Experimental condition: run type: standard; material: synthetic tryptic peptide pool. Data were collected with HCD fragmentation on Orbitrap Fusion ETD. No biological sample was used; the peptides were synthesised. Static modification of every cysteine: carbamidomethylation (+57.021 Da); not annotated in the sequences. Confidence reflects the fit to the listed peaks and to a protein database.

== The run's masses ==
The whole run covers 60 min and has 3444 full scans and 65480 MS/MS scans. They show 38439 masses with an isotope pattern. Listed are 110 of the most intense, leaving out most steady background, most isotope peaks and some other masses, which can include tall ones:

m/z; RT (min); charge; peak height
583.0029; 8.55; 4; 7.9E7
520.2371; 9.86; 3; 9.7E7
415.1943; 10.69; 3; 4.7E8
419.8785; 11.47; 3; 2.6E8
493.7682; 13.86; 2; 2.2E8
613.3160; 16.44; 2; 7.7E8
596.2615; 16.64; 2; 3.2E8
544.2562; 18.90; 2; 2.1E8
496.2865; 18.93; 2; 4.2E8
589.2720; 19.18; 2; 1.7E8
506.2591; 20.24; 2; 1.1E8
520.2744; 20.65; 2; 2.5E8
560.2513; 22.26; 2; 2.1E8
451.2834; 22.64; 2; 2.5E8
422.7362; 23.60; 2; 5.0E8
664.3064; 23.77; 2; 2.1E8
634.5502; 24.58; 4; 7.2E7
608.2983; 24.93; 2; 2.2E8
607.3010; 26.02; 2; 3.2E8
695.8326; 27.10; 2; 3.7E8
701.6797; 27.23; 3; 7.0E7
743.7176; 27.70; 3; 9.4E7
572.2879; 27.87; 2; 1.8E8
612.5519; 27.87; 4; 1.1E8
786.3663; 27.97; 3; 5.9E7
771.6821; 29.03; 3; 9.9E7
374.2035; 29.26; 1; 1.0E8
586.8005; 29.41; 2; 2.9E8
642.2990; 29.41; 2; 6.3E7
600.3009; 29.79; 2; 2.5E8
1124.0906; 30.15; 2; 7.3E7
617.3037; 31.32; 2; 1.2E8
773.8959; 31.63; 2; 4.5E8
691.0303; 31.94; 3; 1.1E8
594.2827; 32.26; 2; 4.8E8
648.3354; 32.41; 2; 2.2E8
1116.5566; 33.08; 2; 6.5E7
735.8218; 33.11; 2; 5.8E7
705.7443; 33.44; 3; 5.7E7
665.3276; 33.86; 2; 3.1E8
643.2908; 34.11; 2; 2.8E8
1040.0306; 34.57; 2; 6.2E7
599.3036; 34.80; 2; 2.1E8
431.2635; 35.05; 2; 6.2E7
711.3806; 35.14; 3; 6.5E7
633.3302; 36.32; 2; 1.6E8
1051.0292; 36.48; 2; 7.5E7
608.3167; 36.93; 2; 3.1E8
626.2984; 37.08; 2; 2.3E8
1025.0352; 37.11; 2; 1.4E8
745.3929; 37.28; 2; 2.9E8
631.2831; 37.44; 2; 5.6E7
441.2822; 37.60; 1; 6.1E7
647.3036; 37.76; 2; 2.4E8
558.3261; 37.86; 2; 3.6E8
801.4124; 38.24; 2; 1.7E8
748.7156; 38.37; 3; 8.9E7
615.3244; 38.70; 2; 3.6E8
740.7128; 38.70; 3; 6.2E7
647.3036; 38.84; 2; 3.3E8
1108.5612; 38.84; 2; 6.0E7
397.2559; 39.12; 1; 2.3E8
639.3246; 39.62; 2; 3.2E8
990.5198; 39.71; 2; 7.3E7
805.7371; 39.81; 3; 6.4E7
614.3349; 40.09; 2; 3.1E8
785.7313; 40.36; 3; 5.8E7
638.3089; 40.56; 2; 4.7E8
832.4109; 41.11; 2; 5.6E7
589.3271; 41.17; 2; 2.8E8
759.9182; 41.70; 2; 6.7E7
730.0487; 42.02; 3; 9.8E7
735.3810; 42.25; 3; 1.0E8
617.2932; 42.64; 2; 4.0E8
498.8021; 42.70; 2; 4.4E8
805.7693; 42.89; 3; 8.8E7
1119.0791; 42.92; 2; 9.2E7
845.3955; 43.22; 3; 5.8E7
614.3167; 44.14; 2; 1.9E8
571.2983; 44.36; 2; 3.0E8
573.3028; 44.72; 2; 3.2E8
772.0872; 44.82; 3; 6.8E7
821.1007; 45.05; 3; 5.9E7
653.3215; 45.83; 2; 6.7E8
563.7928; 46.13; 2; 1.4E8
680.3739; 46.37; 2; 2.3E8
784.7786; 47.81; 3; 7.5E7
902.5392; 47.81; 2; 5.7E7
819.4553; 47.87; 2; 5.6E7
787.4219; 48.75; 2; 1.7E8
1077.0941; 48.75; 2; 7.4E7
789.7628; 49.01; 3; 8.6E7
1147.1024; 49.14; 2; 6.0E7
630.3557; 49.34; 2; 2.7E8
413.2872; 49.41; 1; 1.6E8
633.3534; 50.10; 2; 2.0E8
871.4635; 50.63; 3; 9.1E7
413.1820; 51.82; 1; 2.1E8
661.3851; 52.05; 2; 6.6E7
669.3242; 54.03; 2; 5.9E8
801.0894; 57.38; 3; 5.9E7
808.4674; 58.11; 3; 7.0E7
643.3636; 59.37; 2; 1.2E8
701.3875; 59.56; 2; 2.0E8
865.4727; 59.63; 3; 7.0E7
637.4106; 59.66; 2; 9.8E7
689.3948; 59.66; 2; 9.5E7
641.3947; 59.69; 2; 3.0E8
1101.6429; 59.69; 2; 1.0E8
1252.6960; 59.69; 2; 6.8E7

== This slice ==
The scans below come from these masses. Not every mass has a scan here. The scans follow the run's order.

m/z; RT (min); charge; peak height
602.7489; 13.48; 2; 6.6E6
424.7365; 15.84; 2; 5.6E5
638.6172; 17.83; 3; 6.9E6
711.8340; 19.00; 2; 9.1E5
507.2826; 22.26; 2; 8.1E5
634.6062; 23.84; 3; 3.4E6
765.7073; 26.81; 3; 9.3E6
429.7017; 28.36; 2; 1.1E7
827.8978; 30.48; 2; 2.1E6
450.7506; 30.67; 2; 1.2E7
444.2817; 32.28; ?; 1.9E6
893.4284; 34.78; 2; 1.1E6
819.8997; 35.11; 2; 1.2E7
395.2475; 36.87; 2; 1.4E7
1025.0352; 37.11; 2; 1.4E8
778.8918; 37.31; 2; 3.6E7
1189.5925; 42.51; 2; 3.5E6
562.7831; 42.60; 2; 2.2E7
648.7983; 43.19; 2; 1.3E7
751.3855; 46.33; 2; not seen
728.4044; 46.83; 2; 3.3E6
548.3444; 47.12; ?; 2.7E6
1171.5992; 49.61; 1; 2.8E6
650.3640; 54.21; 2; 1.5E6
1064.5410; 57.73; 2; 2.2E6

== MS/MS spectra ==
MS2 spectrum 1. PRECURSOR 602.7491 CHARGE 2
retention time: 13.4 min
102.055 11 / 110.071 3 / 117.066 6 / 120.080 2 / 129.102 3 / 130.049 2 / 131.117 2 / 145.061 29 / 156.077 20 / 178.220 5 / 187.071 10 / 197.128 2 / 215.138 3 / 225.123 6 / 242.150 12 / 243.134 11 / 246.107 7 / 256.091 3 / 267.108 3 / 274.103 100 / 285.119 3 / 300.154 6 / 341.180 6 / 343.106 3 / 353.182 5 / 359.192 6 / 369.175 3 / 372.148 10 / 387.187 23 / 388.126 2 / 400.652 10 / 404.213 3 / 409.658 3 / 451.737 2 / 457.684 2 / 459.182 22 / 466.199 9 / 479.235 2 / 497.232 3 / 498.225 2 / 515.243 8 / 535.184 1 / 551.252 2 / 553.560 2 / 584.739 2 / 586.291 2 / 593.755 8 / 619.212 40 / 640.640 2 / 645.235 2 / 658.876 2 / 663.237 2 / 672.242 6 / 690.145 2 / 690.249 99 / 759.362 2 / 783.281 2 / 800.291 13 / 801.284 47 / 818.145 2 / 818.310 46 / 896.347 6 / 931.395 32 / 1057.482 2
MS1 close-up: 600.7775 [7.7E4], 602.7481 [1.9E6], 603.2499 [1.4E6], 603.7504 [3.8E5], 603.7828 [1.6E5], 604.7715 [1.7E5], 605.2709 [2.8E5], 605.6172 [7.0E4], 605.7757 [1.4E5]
Likeliest peptide: SGELQACSSEH
Confidence: 99%
Ion assignments:
156.077: y1+
285.119: y2+
372.148: y3+
459.182: y4+
619.212: y5+
690.249: y6+
818.310: y7+
409.658: y7++
931.395: y8+
466.199: y8++
145.061: b2+
274.103: b3+
387.187: b4+
515.243: b5+
267.108: y2-H2O+
672.242: y6-H2O+
800.291: y7-H2O+
801.284: y7-NH3+
400.652: y7-H2O++
457.684: y8-NH3++
256.091: b3-H2O+
369.175: b4-H2O+
497.232: b5-H2O+
117.066: a2+
246.107: a3+
359.192: a4+
187.071: int GE
215.138: int EL-CO
225.123: int EL-H2O
242.150: int LQ
243.134: int EL
300.154: int GEL
102.055: imm E
110.071: imm H

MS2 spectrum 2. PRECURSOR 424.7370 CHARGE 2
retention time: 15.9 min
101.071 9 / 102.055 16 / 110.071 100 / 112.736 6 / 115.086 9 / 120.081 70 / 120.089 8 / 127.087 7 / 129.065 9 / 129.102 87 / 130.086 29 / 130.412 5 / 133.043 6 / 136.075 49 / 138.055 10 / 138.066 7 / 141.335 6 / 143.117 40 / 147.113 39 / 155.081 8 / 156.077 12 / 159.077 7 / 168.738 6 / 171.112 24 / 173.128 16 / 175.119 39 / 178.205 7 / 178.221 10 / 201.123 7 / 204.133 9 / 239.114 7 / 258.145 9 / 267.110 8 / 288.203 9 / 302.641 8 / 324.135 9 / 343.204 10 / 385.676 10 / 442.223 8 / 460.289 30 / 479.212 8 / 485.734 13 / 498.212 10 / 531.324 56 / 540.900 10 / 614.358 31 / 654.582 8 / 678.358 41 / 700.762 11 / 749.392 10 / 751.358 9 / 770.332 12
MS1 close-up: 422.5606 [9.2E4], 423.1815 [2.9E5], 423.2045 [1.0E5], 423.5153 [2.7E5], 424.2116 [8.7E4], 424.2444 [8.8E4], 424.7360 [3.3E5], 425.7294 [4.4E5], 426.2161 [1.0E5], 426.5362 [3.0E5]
Likeliest peptide: VAM[Oxidation]AATLR
Confidence: 85%
Close rivals: VAM[Oxidation]DKLR 10%
Ion assignments (first sequence):
175.119: y1+
288.203: y2+
460.289: y4+
531.324: y5+
678.358: y6+
749.392: y7+
171.112: b2+
614.358: y6-CH4SO+
143.117: a2+

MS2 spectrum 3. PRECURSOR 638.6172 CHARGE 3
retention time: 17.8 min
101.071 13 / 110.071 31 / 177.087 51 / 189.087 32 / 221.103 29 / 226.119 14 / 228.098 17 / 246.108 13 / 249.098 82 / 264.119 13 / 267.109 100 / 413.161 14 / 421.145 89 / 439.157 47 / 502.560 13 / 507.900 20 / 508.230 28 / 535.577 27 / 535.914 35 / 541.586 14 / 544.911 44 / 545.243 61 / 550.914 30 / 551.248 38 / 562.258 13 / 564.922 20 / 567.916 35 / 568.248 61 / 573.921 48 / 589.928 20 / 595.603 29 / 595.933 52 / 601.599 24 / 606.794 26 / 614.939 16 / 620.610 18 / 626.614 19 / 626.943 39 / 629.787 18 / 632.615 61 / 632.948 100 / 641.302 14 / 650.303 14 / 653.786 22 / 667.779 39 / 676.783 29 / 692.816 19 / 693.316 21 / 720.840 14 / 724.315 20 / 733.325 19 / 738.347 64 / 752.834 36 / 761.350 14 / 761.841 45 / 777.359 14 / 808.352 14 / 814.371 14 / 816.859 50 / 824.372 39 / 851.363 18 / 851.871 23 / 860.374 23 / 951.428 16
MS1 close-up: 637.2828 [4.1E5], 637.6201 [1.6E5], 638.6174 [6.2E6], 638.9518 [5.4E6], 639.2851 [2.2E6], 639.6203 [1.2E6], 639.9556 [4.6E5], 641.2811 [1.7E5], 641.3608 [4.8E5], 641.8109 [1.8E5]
Likeliest peptide: EHGDPQEGLHDHLGQSTG
Confidence: 99%
Ion assignments:
177.087: y2+
264.119: y3+
814.371: y8+
951.428: y9+
738.347: y14++
824.372: y16++
595.603: y17+++
267.109: b2+
439.157: b4+
676.783: b12++
733.325: b13++
761.841: b14++
246.108: y3-H2O+
249.098: b2-H2O+
421.145: b4-H2O+
667.779: b12-H2O++
724.315: b13-H2O++
752.834: b14-H2O++
816.859: b15-H2O++
860.374: b16-H2O++
632.615: prec-H2O+++
189.087: int ST
226.119: int PQ
101.071: imm Q
110.071: imm H
595.933: y17+++ isotope
632.948: prec-H2O+++ isotope

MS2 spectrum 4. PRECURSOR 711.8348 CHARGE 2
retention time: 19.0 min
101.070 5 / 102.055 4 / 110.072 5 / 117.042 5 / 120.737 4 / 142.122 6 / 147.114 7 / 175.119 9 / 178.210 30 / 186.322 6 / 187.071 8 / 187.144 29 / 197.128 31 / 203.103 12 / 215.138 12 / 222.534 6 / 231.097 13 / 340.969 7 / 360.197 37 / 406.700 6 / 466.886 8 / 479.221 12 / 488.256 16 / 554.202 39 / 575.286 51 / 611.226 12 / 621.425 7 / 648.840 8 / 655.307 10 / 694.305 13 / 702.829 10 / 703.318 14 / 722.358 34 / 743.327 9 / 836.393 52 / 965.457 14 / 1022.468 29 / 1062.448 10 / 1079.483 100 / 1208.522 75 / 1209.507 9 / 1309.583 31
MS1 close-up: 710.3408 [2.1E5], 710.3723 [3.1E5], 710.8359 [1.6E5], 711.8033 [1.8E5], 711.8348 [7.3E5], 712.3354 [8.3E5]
Likeliest peptide: ITEGGENFSQGQR
Confidence: 99%
Ion assignments:
175.119: y1+
360.197: y3+
488.256: y4+
575.286: y5+
722.358: y6+
836.393: y7+
965.457: y8+
1022.468: y9+
1079.483: y10+
1208.522: y11+
1309.583: y12+
215.138: b2+
1062.448: y10-NH3+
197.128: b2-H2O+
187.144: a2+
702.829: prec-H2O++
703.318: prec-NH3++
187.071: int EG
203.103: int TE-CO
231.097: int TE
101.070: imm Q
102.055: imm E
1209.507: y11+ isotope

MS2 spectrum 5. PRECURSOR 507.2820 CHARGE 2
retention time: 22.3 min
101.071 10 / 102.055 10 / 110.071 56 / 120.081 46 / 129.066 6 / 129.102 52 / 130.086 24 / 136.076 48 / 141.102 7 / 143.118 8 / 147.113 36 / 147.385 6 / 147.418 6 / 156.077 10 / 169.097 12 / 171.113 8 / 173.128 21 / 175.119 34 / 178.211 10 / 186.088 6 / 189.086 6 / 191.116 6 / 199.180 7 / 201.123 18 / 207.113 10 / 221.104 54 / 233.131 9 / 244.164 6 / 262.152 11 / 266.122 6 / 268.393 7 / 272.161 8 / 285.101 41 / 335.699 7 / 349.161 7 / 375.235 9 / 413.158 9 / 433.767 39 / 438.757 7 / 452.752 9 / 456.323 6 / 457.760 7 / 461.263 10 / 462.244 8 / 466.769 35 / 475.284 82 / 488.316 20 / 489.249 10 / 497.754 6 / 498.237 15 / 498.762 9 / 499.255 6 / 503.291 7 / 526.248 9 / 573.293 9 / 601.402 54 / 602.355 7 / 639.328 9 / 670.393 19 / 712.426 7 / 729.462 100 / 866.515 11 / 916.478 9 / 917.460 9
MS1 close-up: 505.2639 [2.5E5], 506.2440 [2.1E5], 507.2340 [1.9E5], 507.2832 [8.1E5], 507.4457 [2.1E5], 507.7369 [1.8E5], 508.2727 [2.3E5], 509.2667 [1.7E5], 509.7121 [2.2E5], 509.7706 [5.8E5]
Likeliest peptide: M[Oxidation]HQLLLSR
Confidence: 99%
Ion assignments:
175.119: y1+
262.152: y2+
375.235: y3+
488.316: y4+
601.402: y5+
729.462: y6+
866.515: y7+
433.767: y7++
285.101: b2+
413.158: b3+
526.248: b4+
639.328: b5+
712.426: y6-NH3+
221.104: b2-CH4SO+
349.161: b3-CH4SO+
462.244: b4-CH4SO+
475.284: prec-CH4SO++
498.762: prec-NH3++
101.071: imm Q
110.071: imm H

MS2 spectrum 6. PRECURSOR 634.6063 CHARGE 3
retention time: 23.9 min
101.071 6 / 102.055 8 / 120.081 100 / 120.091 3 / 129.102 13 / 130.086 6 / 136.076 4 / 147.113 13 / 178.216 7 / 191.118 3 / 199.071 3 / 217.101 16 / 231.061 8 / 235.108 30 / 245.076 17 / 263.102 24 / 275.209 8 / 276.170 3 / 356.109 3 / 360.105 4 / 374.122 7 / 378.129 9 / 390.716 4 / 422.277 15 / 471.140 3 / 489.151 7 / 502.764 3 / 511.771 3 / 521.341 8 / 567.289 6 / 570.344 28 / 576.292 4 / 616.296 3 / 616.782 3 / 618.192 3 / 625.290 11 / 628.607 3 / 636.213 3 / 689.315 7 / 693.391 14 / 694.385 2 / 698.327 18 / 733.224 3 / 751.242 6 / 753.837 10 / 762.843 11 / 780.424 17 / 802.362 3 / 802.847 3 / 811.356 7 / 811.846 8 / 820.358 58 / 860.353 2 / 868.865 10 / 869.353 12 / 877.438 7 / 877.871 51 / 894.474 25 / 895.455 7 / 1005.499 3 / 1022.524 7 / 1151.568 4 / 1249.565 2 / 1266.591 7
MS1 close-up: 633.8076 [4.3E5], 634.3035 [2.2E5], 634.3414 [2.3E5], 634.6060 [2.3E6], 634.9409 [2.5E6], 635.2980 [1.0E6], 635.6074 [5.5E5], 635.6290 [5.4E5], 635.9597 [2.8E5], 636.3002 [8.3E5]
Likeliest peptide: FDDEEDEQNSGDVFKK
Confidence: 99%
Ion assignments:
147.113: y1+
275.209: y2+
422.277: y3+
521.341: y4+
693.391: y6+
780.424: y7+
390.716: y7++
894.474: y8+
1022.524: y9+
511.771: y9++
1151.568: y10+
576.292: y10++
1266.591: y11+
698.327: y12++
762.843: y13++
820.358: y14++
877.871: y15++
263.102: b2+
378.129: b3+
636.213: b5+
751.242: b6+
129.102: y1-H2O+
130.086: y1-NH3+
877.438: y8-NH3+
1005.499: y9-NH3+
502.764: y9-H2O++
567.289: y10-H2O++
1249.565: y11-NH3+
625.290: y11-NH3++
689.315: y12-H2O++
753.837: y13-H2O++
811.356: y14-H2O++
811.846: y14-NH3++
868.865: y15-H2O++
733.224: b6-H2O+
869.353: b15-H2O++
235.108: a2+
628.607: prec-H2O+++
231.061: int DD
245.076: int DE
276.170: int FK
356.109: int DEE-H2O
360.105: int DDE
374.122: int DEE
489.151: int DDEE
101.071: imm Q
102.055: imm E
120.081: imm F
694.385: y6+ isotope

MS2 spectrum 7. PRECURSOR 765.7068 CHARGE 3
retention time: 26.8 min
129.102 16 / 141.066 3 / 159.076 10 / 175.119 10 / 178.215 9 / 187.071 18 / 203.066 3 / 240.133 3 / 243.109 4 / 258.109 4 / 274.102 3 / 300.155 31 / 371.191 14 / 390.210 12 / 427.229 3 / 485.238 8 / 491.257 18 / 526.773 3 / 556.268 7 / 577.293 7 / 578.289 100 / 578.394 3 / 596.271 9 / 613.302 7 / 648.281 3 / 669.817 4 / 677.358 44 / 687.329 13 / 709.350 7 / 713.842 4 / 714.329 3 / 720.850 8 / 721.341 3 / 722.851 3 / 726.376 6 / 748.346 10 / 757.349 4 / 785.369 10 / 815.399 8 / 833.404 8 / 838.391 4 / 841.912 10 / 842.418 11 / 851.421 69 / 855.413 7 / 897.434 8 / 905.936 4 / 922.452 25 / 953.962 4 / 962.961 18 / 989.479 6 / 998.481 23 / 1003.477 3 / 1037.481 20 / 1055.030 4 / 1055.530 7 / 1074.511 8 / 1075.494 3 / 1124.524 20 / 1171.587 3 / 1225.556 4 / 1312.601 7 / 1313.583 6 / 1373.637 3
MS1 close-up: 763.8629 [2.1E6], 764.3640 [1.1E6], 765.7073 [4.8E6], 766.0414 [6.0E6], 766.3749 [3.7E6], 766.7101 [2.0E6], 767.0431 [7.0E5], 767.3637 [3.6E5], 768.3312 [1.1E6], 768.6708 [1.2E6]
Likeliest peptide: GEIANQLEKSTSDASSVSTSQR
Confidence: 99%
Ion assignments:
175.119: y1+
390.210: y3+
491.257: y4+
578.289: y5+
677.358: y6+
851.421: y8+
922.452: y9+
1037.481: y10+
1124.524: y11+
1225.556: y12+
1312.601: y13+
720.850: y14++
785.369: y15++
841.912: y16++
905.936: y17++
962.961: y18++
998.481: y19++
1055.030: y20++
187.071: b2+
300.155: b3+
371.191: b4+
485.238: b5+
613.302: b6+
726.376: b7+
855.413: b8+
1171.587: b11+
1373.637: b13+
687.329: b13++
722.851: b14++
833.404: y8-H2O+
648.281: y13-NH3++
897.434: y17-NH3++
953.962: y18-H2O++
989.479: y19-H2O++
596.271: b6-NH3+
709.350: b7-NH3+
838.391: b8-NH3+
526.773: b10-H2O++
577.293: b11-H2O++
713.842: b14-H2O++
714.329: b14-NH3++
757.349: b15-H2O++
159.076: a2+
203.066: int SD
243.109: int NQ
274.102: int SDA
427.229: int IANQ
721.341: y14++ isotope
842.418: y16++ isotope
1055.530: y20++ isotope
1313.583: y13+ isotope

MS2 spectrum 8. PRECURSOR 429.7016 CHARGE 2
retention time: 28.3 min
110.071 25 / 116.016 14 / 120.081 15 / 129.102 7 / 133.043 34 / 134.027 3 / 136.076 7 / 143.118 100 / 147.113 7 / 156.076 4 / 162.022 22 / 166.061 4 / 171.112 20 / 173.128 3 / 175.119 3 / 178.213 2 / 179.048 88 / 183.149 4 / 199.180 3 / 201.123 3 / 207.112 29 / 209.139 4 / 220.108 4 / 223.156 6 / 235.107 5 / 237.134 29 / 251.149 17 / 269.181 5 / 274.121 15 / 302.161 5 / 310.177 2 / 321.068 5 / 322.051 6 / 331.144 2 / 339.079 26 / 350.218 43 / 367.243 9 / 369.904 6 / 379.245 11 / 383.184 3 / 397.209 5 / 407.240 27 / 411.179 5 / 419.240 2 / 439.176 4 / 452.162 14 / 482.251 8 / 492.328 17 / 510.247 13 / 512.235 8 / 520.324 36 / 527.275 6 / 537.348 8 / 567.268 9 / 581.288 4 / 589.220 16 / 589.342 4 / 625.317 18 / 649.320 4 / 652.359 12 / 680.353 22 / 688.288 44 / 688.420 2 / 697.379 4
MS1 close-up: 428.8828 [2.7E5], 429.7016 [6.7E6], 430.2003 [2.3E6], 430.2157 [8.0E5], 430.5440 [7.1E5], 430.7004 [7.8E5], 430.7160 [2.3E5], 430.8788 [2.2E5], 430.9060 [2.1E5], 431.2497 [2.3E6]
Likeliest peptide: GLVHLCC
Confidence: 99%
Ion assignments:
179.048: y1+
339.079: y2+
452.162: y3+
589.220: y4+
688.288: y5+
171.112: b2+
407.240: b4+
520.324: b5+
680.353: b6+
321.068: y2-H2O+
143.118: a2+
379.245: a4+
492.328: a5+
652.359: a6+
209.139: int VH-CO
223.156: int HL-CO
237.134: int VH
251.149: int HL
274.121: int LC
350.218: int LVH
411.179: int HLC
510.247: int VHLC
110.071: imm H
133.043: imm C(cam)

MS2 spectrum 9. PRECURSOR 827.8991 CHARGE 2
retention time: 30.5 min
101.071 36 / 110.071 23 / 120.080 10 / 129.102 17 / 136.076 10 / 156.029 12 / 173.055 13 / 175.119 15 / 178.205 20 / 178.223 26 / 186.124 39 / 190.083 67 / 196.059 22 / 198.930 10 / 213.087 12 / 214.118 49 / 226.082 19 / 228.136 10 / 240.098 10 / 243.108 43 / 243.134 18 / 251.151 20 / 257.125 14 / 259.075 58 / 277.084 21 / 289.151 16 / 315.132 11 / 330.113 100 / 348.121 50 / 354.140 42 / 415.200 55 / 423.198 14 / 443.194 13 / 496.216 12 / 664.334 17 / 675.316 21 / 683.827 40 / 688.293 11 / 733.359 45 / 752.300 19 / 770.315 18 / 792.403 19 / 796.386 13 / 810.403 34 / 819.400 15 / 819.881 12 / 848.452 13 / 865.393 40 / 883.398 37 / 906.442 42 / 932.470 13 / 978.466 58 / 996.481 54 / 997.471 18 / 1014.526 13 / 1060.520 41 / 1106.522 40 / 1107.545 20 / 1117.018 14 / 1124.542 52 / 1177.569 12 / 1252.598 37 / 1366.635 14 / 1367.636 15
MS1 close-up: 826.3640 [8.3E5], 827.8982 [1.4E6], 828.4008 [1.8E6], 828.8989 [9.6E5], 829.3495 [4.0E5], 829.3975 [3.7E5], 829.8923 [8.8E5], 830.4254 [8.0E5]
Likeliest peptide: EM[Oxidation]AIGDHILQQNVNG
Confidence: 99%
Ion assignments:
190.083: y2+
289.151: y3+
277.084: b2+
348.121: b3+
770.315: b7+
883.398: b8+
996.481: b9+
1124.542: b10+
1252.598: b11+
1366.635: b12+
683.827: b12++
733.359: b13++
173.055: y2-NH3+
1177.569: y11-NH3+
213.087: b2-CH4SO+
259.075: b2-H2O+
330.113: b3-H2O+
443.194: b4-H2O+
752.300: b7-H2O+
819.400: b8-CH4SO+
865.393: b8-H2O+
978.466: b9-H2O+
1106.522: b10-H2O+
675.316: b12-NH3++
186.124: int NV-CO
214.118: int NV
243.108: int QN
251.151: int HI
257.125: int QQ
423.198: int IGDH
101.071: imm Q
110.071: imm H
997.471: b9+ isotope
1367.636: b12+ isotope

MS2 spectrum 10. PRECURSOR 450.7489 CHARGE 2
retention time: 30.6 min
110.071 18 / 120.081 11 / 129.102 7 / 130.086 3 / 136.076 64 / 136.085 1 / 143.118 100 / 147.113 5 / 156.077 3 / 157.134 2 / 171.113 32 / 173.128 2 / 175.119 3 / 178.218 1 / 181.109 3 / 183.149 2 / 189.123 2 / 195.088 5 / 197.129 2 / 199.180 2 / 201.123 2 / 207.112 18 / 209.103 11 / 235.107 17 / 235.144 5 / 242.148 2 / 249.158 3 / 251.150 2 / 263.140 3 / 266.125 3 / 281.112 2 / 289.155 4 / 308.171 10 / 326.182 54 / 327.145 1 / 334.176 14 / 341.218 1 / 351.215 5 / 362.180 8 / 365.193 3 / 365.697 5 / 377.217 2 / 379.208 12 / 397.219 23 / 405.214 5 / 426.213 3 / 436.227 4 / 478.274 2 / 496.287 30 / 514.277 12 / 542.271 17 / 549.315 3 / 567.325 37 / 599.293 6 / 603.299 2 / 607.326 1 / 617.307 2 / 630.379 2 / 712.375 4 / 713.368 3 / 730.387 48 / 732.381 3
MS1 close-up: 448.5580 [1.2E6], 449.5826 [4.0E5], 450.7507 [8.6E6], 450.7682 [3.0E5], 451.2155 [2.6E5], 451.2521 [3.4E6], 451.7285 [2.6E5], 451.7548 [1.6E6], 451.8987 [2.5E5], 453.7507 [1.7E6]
Likeliest peptide: AVYAVAHGL
Confidence: 99%
Ion assignments:
189.123: y2+
326.182: y3+
397.219: y4+
496.287: y5+
567.325: y6+
730.387: y7+
365.697: y7++
171.113: b2+
334.176: b3+
405.214: b4+
712.375: b7+
308.171: y3-H2O+
379.208: y4-H2O+
143.118: a2+
377.217: a4+
181.109: int AH-CO
195.088: int HG
207.112: int YA-CO
209.103: int AH
235.107: int YA
235.144: int VY-CO
242.148: int AVA
263.140: int VY
266.125: int AHG
365.193: int VAHG
110.071: imm H
136.076: imm Y
713.368: b7+ isotope

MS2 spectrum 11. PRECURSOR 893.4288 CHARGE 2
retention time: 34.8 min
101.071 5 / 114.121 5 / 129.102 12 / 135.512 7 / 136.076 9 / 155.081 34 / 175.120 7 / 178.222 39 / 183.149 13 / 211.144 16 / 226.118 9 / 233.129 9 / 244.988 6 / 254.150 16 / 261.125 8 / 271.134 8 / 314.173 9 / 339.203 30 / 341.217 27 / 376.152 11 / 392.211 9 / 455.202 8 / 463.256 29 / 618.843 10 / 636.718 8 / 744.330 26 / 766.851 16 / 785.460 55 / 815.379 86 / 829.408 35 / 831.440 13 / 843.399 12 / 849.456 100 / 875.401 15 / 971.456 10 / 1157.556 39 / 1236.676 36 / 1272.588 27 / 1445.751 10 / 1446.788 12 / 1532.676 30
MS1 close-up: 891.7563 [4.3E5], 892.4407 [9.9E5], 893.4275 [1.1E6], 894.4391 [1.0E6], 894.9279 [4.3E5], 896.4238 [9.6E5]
Likeliest peptide: GVPPYDSVQVYGYEGR
Confidence: 90%
Ion assignments:
175.120: y1+
744.330: y6+
843.399: y7+
971.456: y8+
1157.556: y10+
1272.588: y11+
1532.676: y13+
766.851: y13++
254.150: b3+
815.379: b8+
129.102: a2+
376.152: int PYD
101.071: imm Q
136.076: imm Y

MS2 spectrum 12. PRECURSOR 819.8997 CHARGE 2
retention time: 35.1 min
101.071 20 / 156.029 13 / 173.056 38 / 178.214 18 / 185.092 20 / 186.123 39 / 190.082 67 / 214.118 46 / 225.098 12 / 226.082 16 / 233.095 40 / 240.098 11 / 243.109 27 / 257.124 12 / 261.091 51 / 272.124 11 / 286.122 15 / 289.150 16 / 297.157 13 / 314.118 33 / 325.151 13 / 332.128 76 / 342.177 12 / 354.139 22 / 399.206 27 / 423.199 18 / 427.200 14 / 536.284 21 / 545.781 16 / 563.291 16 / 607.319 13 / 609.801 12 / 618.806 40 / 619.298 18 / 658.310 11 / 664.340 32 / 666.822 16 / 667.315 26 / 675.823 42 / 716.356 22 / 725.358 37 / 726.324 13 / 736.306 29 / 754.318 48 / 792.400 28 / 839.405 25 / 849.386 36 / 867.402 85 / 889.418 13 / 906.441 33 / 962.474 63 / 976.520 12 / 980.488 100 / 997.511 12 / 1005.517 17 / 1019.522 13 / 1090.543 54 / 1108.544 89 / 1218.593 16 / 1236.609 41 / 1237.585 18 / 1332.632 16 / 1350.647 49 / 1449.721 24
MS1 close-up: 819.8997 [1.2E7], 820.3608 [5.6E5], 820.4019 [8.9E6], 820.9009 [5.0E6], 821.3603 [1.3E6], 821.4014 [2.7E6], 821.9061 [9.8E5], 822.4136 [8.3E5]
Relative to scan 9, the neutral mass is about 16.00 Da lighter. Shared peaks include scan 9's y2+ and y3+. Shifted by that mass: scan 9's b2+ to 261.091, b3+ to 332.128, b7+ to 754.318, b8+ to 867.402, b9+ to 980.488.
Likeliest peptide: EMAIGDHILQQNVNG
Confidence: 99%
Ion assignments:
190.082: y2+
289.150: y3+
261.091: b2+
332.128: b3+
754.318: b7+
867.402: b8+
980.488: b9+
1108.544: b10+
1236.609: b11+
618.806: b11++
1350.647: b12+
675.823: b12++
1449.721: b13+
725.358: b13++
173.056: y2-NH3+
272.124: y3-NH3+
1005.517: y9-NH3+
314.118: b3-H2O+
427.200: b4-H2O+
736.306: b7-H2O+
849.386: b8-H2O+
962.474: b9-H2O+
1090.543: b10-H2O+
1218.593: b11-H2O+
609.801: b11-H2O++
1332.632: b12-H2O+
666.822: b12-H2O++
667.315: b12-NH3++
716.356: b13-H2O++
233.095: a2+
726.324: a7+
839.405: a8+
186.123: int NV-CO
214.118: int NV
243.109: int QN
257.124: int QQ
342.177: int QNV
423.199: int IGDH
101.071: imm Q
619.298: b11++ isotope

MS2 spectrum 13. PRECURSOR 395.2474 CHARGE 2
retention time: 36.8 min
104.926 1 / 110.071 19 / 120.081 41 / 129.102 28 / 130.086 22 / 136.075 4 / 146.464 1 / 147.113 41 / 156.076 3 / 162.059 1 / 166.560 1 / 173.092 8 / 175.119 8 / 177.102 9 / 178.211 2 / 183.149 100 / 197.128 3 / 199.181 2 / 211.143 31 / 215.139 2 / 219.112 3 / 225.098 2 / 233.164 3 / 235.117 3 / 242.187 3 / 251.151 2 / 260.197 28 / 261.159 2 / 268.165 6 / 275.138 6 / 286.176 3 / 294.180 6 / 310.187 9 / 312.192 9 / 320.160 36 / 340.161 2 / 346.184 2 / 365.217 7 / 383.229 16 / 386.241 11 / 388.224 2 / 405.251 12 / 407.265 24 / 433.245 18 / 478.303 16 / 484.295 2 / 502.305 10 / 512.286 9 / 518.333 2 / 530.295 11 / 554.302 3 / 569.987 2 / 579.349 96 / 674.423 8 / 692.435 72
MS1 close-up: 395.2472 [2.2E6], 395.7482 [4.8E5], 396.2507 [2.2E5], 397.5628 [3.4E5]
Likeliest peptide: PLTAFLK
Confidence: 99%
Ion assignments:
147.113: y1+
260.197: y2+
407.265: y3+
478.303: y4+
579.349: y5+
692.435: y6+
211.143: b2+
312.192: b3+
383.229: b4+
530.295: b5+
129.102: y1-H2O+
130.086: y1-NH3+
242.187: y2-H2O+
674.423: y6-H2O+
294.180: b3-H2O+
365.217: b4-H2O+
512.286: b5-H2O+
183.149: a2+
502.305: a5+
386.241: prec-H2O++
173.092: int TA
197.128: int LT-H2O
215.139: int LT
219.112: int AF
233.164: int FL-CO
261.159: int FL
268.165: int LTA-H2O
286.176: int LTA
320.160: int TAF
433.245: int LTAF
120.081: imm F

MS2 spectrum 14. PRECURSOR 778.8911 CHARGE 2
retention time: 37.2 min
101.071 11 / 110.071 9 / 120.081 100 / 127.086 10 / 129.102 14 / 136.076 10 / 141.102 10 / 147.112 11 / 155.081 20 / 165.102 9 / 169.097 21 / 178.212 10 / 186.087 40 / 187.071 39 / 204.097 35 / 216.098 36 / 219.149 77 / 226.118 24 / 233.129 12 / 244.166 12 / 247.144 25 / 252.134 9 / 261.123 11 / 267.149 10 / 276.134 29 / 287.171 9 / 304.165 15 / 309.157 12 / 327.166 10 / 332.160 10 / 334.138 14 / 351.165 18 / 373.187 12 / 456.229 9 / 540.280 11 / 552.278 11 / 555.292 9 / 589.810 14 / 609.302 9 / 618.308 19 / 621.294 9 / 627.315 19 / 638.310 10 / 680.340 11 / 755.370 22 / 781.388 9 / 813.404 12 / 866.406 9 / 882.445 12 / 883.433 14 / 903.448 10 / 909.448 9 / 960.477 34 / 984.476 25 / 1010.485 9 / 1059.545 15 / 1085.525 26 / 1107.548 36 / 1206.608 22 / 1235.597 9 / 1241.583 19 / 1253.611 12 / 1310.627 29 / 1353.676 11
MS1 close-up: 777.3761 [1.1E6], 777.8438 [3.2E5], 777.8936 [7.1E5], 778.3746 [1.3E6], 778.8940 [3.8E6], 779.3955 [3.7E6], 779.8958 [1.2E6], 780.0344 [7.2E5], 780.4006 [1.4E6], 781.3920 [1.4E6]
Likeliest peptide: VFGPATTQKEFFQG
Confidence: 99%
Ion assignments:
204.097: y2+
351.165: y3+
755.370: y6+
883.433: y7+
984.476: y8+
1085.525: y9+
1253.611: y11+
627.315: y11++
1310.627: y12+
247.144: b2+
304.165: b3+
1059.545: b10+
1206.608: b11+
1353.676: b12+
186.087: y2-H2O+
187.071: y2-NH3+
334.138: y3-NH3+
866.406: y7-NH3+
1235.597: y11-H2O+
618.308: y11-H2O++
555.292: b6-H2O+
219.149: a2+
127.086: int GP-CO
141.102: int PA-CO
155.081: int GP
169.097: int PA
226.118: int GPA
276.134: int FQ
327.166: int GPAT
373.187: int FGPA
552.278: int KEFF
101.071: imm Q
120.081: imm F

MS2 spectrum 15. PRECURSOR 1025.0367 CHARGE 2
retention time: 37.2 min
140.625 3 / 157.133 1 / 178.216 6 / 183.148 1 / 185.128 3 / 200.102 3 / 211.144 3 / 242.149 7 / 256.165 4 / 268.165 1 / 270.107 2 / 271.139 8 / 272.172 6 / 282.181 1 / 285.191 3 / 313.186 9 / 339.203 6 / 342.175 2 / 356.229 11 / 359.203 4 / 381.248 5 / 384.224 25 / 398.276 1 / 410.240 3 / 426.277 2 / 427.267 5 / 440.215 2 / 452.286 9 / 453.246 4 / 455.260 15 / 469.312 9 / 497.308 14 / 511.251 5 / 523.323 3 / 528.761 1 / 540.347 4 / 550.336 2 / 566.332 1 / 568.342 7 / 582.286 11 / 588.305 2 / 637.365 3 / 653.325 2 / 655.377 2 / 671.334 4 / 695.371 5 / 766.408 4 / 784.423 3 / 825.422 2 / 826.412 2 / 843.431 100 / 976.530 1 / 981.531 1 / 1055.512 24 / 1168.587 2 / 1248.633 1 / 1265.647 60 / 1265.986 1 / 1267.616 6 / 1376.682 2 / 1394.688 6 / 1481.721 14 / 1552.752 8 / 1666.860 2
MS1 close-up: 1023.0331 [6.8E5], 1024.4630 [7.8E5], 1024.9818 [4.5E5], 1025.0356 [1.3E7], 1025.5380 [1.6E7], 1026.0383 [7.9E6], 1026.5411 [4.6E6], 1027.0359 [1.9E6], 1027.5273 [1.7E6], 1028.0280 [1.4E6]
Likeliest peptide: ALGAALASEPLPDPGTGTASPR
Confidence: 99%
Ion assignments:
272.172: y2+
359.203: y3+
588.305: y6+
843.431: y9+
1055.512: y11+
1168.587: y12+
1265.647: y13+
1394.688: y14+
1481.721: y15+
1552.752: y16+
185.128: b2+
242.149: b3+
313.186: b4+
384.224: b5+
497.308: b6+
568.342: b7+
655.377: b8+
784.423: b9+
342.175: y3-NH3+
825.422: y9-H2O+
826.412: y9-NH3+
1376.682: y14-H2O+
550.336: b7-H2O+
637.365: b8-H2O+
766.408: b9-H2O+
157.133: a2+
285.191: a4+
356.229: a5+
469.312: a6+
540.347: a7+
183.148: int PL-CO
200.102: int GAA
211.144: int PL
256.165: int AAL
270.107: int DPG

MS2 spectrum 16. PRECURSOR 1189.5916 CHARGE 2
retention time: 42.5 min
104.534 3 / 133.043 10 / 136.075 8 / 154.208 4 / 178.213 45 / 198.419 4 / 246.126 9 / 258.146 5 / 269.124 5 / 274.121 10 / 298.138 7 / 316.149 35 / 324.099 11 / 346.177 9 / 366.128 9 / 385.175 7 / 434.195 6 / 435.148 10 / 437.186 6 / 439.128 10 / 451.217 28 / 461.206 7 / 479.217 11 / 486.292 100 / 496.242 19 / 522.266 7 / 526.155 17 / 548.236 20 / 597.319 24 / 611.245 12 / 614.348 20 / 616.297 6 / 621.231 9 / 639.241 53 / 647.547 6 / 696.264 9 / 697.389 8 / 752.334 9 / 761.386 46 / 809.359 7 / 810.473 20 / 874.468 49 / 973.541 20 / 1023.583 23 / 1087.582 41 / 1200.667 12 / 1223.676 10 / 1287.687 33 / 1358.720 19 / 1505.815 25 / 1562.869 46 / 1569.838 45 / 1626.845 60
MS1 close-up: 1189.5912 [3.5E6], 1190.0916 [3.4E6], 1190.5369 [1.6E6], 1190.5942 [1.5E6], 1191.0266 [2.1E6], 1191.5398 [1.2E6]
Likeliest peptide: LSDYCIGPNASINVIM[Oxidation]QPLEK
Confidence: 99%
Ion assignments:
486.292: y4+
614.348: y5+
761.386: y6+
874.468: y7+
973.541: y8+
1087.582: y9+
1200.667: y10+
1287.687: y11+
1358.720: y12+
1569.838: y14+
1626.845: y15+
316.149: b3+
479.217: b4+
639.241: b5+
752.334: b6+
809.359: b7+
258.146: y2-H2O+
597.319: y5-NH3+
697.389: y6-CH4SO+
810.473: y7-CH4SO+
1023.583: y9-CH4SO+
1505.815: y14-CH4SO+
1562.869: y15-CH4SO+
298.138: b3-H2O+
461.206: b4-H2O+
621.231: b5-H2O+
451.217: a4+
611.245: a5+
246.126: int CI-CO
269.124: int GPN
274.121: int CI
324.099: int YC
366.128: int SDY
437.186: int YCI
439.128: int DYC
526.155: int SDYC
133.043: imm C(cam)
136.075: imm Y

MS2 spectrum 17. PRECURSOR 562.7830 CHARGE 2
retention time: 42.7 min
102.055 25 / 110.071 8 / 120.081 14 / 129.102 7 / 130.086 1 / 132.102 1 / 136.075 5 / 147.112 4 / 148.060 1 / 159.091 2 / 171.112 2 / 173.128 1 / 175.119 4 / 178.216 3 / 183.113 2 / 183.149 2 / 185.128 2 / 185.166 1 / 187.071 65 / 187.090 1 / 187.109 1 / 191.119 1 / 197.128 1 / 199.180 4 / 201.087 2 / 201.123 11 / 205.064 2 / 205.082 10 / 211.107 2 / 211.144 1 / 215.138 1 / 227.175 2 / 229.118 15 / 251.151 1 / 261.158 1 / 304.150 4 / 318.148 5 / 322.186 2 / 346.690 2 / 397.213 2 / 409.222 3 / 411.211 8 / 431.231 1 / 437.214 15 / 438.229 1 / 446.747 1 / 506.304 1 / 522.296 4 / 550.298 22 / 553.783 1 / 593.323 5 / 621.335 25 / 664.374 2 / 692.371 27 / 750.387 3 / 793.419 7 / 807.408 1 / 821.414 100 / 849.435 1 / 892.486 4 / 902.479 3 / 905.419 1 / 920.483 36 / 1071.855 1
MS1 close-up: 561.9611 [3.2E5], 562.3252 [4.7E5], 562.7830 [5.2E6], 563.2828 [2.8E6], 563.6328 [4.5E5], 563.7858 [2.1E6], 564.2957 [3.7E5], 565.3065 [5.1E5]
Likeliest peptide: DLAHLAAEVEG
Confidence: 99%
Ion assignments:
205.082: y2+
304.150: y3+
229.118: b2+
437.214: b4+
550.298: b5+
621.335: b6+
692.371: b7+
346.690: b7++
821.414: b8+
411.211: b8++
920.483: b9+
187.071: y2-H2O+
211.107: b2-H2O+
902.479: b9-H2O+
201.123: a2+
409.222: a4+
522.296: a5+
664.374: a7+
793.419: a8+
892.486: a9+
185.128: int LA
201.087: int AE
251.151: int HL
322.186: int LAH
102.055: imm E
110.071: imm H

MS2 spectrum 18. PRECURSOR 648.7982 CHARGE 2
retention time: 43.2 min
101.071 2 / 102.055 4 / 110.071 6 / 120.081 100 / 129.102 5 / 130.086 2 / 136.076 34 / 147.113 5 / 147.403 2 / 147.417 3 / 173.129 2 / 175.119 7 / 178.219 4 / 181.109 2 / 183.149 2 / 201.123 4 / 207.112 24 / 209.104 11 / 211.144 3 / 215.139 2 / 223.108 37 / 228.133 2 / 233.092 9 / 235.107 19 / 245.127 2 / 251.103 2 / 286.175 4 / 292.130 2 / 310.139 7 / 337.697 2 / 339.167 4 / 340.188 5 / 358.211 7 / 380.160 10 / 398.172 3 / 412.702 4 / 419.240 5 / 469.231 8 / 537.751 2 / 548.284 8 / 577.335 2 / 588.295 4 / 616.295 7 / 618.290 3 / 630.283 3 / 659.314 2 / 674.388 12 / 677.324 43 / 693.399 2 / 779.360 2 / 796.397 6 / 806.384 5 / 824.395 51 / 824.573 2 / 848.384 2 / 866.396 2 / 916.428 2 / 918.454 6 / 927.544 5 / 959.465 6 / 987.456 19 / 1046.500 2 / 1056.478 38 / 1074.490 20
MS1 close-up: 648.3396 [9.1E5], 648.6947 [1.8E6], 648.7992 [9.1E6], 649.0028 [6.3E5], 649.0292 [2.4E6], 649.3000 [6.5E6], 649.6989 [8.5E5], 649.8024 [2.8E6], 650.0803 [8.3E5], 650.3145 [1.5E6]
Likeliest peptide: HAPLEEFYSFG
Confidence: 99%
Ion assignments:
223.108: y2+
310.139: y3+
209.104: b2+
419.240: b4+
548.284: b5+
677.324: b6+
339.167: b6++
824.395: b7+
412.702: b7++
987.456: b8+
1074.490: b9+
537.751: b9++
292.130: y3-H2O+
659.314: b6-H2O+
806.384: b7-H2O+
1056.478: b9-H2O+
181.109: a2+
796.397: a7+
959.465: a8+
1046.500: a9+
183.149: int PL-CO
207.112: int SF-CO
211.144: int PL
233.092: int YS-H2O
235.107: int SF
251.103: int YS
340.188: int PLE
380.160: int FYS-H2O
398.172: int FYS
469.231: int PLEE
616.295: int PLEEF
779.360: int PLEEFY
102.055: imm E
110.071: imm H
120.081: imm F
136.076: imm Y

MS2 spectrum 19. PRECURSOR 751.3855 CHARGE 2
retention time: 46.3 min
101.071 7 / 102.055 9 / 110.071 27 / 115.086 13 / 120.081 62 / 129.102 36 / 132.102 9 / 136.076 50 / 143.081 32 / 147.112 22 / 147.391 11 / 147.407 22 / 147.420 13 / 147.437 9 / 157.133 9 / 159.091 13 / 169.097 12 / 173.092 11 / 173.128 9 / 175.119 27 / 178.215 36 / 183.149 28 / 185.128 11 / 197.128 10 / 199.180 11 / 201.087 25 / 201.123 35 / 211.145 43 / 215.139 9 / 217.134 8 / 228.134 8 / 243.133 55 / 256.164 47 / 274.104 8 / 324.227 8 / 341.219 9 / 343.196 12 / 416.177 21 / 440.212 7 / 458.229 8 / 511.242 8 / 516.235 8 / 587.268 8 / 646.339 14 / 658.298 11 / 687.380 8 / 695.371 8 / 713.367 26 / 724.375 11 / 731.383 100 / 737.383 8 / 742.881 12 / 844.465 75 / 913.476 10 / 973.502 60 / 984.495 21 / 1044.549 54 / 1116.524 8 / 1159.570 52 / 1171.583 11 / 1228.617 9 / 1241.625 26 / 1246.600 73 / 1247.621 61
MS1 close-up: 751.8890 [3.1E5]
Likeliest peptide: AALSDAELGRWAEL
Confidence: 99%
Ion assignments:
132.102: y1+
731.383: y6+
844.465: y7+
973.502: y8+
1044.549: y9+
1159.570: y10+
1246.600: y11+
143.081: b2+
256.164: b3+
343.196: b4+
458.229: b5+
658.298: b7+
984.495: b10+
1241.625: b12+
243.133: y2-H2O+
713.367: y6-H2O+
440.212: b5-H2O+
511.242: b6-H2O+
115.086: a2+
742.881: prec-NH3++
157.133: int AL-CO
173.092: int AE-CO
173.128: int LS-CO
185.128: int AL
201.087: int AE
201.123: int LS
274.104: int SDA
102.055: imm E
159.091: imm W
1247.621: y11+ isotope

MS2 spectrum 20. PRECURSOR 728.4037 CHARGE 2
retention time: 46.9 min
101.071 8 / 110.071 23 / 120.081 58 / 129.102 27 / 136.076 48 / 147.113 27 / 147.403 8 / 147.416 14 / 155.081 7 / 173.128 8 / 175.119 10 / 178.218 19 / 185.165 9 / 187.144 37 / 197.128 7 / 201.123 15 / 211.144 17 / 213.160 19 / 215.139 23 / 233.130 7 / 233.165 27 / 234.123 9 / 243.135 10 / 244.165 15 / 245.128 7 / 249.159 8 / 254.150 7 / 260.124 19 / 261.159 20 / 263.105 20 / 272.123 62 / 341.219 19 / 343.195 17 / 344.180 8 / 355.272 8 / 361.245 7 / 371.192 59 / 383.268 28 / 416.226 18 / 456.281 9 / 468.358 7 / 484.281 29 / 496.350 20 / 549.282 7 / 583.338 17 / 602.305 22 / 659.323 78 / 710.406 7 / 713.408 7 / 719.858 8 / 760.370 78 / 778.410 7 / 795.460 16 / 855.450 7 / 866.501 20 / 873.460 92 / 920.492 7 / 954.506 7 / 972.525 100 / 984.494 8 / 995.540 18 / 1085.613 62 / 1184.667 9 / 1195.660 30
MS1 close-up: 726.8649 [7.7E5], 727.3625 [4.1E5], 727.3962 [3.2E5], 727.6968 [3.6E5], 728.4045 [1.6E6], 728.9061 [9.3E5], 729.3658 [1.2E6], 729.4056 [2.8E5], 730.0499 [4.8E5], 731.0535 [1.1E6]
Likeliest peptide: GDVVIVLTGWRPGS
Confidence: 99%
Ion assignments:
260.124: y3+
416.226: y4+
602.305: y5+
659.323: y6+
760.370: y7+
873.460: y8+
972.525: y9+
1085.613: y10+
1184.667: y11+
272.123: b3+
371.192: b4+
484.281: b5+
583.338: b6+
855.450: y8-H2O+
954.506: y9-H2O+
343.195: a4+
456.281: a5+
155.081: int PG
185.165: int VI-CO
187.144: int LT-CO
197.128: int LT-H2O
213.160: int VI
215.139: int LT

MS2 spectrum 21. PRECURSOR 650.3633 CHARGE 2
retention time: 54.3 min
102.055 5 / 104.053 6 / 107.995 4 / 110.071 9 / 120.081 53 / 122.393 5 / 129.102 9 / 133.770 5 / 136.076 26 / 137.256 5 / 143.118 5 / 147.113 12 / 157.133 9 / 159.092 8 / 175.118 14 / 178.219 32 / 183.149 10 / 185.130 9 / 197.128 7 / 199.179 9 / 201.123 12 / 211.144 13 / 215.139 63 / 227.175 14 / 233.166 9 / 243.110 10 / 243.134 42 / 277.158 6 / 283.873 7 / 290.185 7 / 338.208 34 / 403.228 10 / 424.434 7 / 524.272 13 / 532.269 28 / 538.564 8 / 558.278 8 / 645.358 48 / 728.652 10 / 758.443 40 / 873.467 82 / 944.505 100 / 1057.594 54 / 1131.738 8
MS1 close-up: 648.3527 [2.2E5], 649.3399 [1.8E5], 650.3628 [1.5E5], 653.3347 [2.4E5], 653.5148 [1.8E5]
Likeliest peptide: ELLADILEEVR
Confidence: 99%
Ion assignments:
175.118: y1+
403.228: y3+
532.269: y4+
645.358: y5+
758.443: y6+
873.467: y7+
944.505: y8+
1057.594: y9+
243.134: b2+
338.208: b3-H2O+
524.272: b5-H2O+
102.055: a1+
215.139: a2+
157.133: int LA-CO
185.130: int LA
199.179: int LL-CO
227.175: int LL

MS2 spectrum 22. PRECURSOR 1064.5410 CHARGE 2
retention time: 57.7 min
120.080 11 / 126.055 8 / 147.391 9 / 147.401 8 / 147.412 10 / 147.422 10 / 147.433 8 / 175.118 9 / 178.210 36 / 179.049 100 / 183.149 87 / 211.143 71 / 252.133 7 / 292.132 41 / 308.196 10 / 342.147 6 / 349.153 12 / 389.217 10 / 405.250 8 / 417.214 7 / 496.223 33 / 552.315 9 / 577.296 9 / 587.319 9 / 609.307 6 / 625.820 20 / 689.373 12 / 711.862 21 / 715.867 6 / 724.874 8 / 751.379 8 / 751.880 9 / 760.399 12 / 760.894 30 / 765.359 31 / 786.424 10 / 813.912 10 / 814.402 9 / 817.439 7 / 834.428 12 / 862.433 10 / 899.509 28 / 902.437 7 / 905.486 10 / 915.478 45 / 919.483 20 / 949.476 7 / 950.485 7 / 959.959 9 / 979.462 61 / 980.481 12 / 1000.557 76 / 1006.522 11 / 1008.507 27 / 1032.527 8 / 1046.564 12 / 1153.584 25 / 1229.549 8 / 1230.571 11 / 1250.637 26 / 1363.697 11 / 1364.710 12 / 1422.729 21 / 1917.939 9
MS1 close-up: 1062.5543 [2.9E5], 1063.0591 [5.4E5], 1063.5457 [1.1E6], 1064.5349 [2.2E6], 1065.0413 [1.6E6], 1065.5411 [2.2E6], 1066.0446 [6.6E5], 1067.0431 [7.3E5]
Likeliest peptide: LPPPLFPHPYGFPTAFGLC
Confidence: 99%
Ion assignments:
179.049: y1+
292.132: y2+
349.153: y3+
496.223: y4+
765.359: y7+
1229.549: y11+
1917.939: y17+
211.143: b2+
308.196: b3+
405.250: b4+
899.509: b8+
1363.697: b12+
183.149: a2+
389.217: int AFGL
417.214: int FPTA
552.315: int PPPLF
587.319: int PTAFGL
689.373: int PPLFPH
120.080: imm F
1230.571: y11+ isotope
1364.710: b12+ isotope

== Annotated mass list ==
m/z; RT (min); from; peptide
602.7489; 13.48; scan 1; SGELQACSSEH
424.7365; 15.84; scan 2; VAM[Oxidation]AATLR
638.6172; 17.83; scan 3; EHGDPQEGLHDHLGQSTG
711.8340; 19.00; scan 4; ITEGGENFSQGQR
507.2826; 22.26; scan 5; M[Oxidation]HQLLLSR
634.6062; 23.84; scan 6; FDDEEDEQNSGDVFKK
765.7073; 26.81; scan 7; GEIANQLEKSTSDASSVSTSQR
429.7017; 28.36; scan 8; GLVHLCC
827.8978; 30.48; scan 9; EM[Oxidation]AIGDHILQQNVNG
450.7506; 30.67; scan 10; AVYAVAHGL
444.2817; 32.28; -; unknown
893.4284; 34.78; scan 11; GVPPYDSVQVYGYEGR
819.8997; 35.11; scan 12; EMAIGDHILQQNVNG
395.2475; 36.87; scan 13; PLTAFLK
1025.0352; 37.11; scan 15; ALGAALASEPLPDPGTGTASPR
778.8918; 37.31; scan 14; VFGPATTQKEFFQG
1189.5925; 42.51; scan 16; LSDYCIGPNASINVIM[Oxidation]QPLEK
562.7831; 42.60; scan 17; DLAHLAAEVEG
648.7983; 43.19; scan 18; HAPLEEFYSFG
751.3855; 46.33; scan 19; AALSDAELGRWAEL
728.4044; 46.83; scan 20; GDVVIVLTGWRPGS
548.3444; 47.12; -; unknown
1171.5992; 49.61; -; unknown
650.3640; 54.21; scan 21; ELLADILEEVR
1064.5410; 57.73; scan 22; LPPPLFPHPYGFPTAFGLC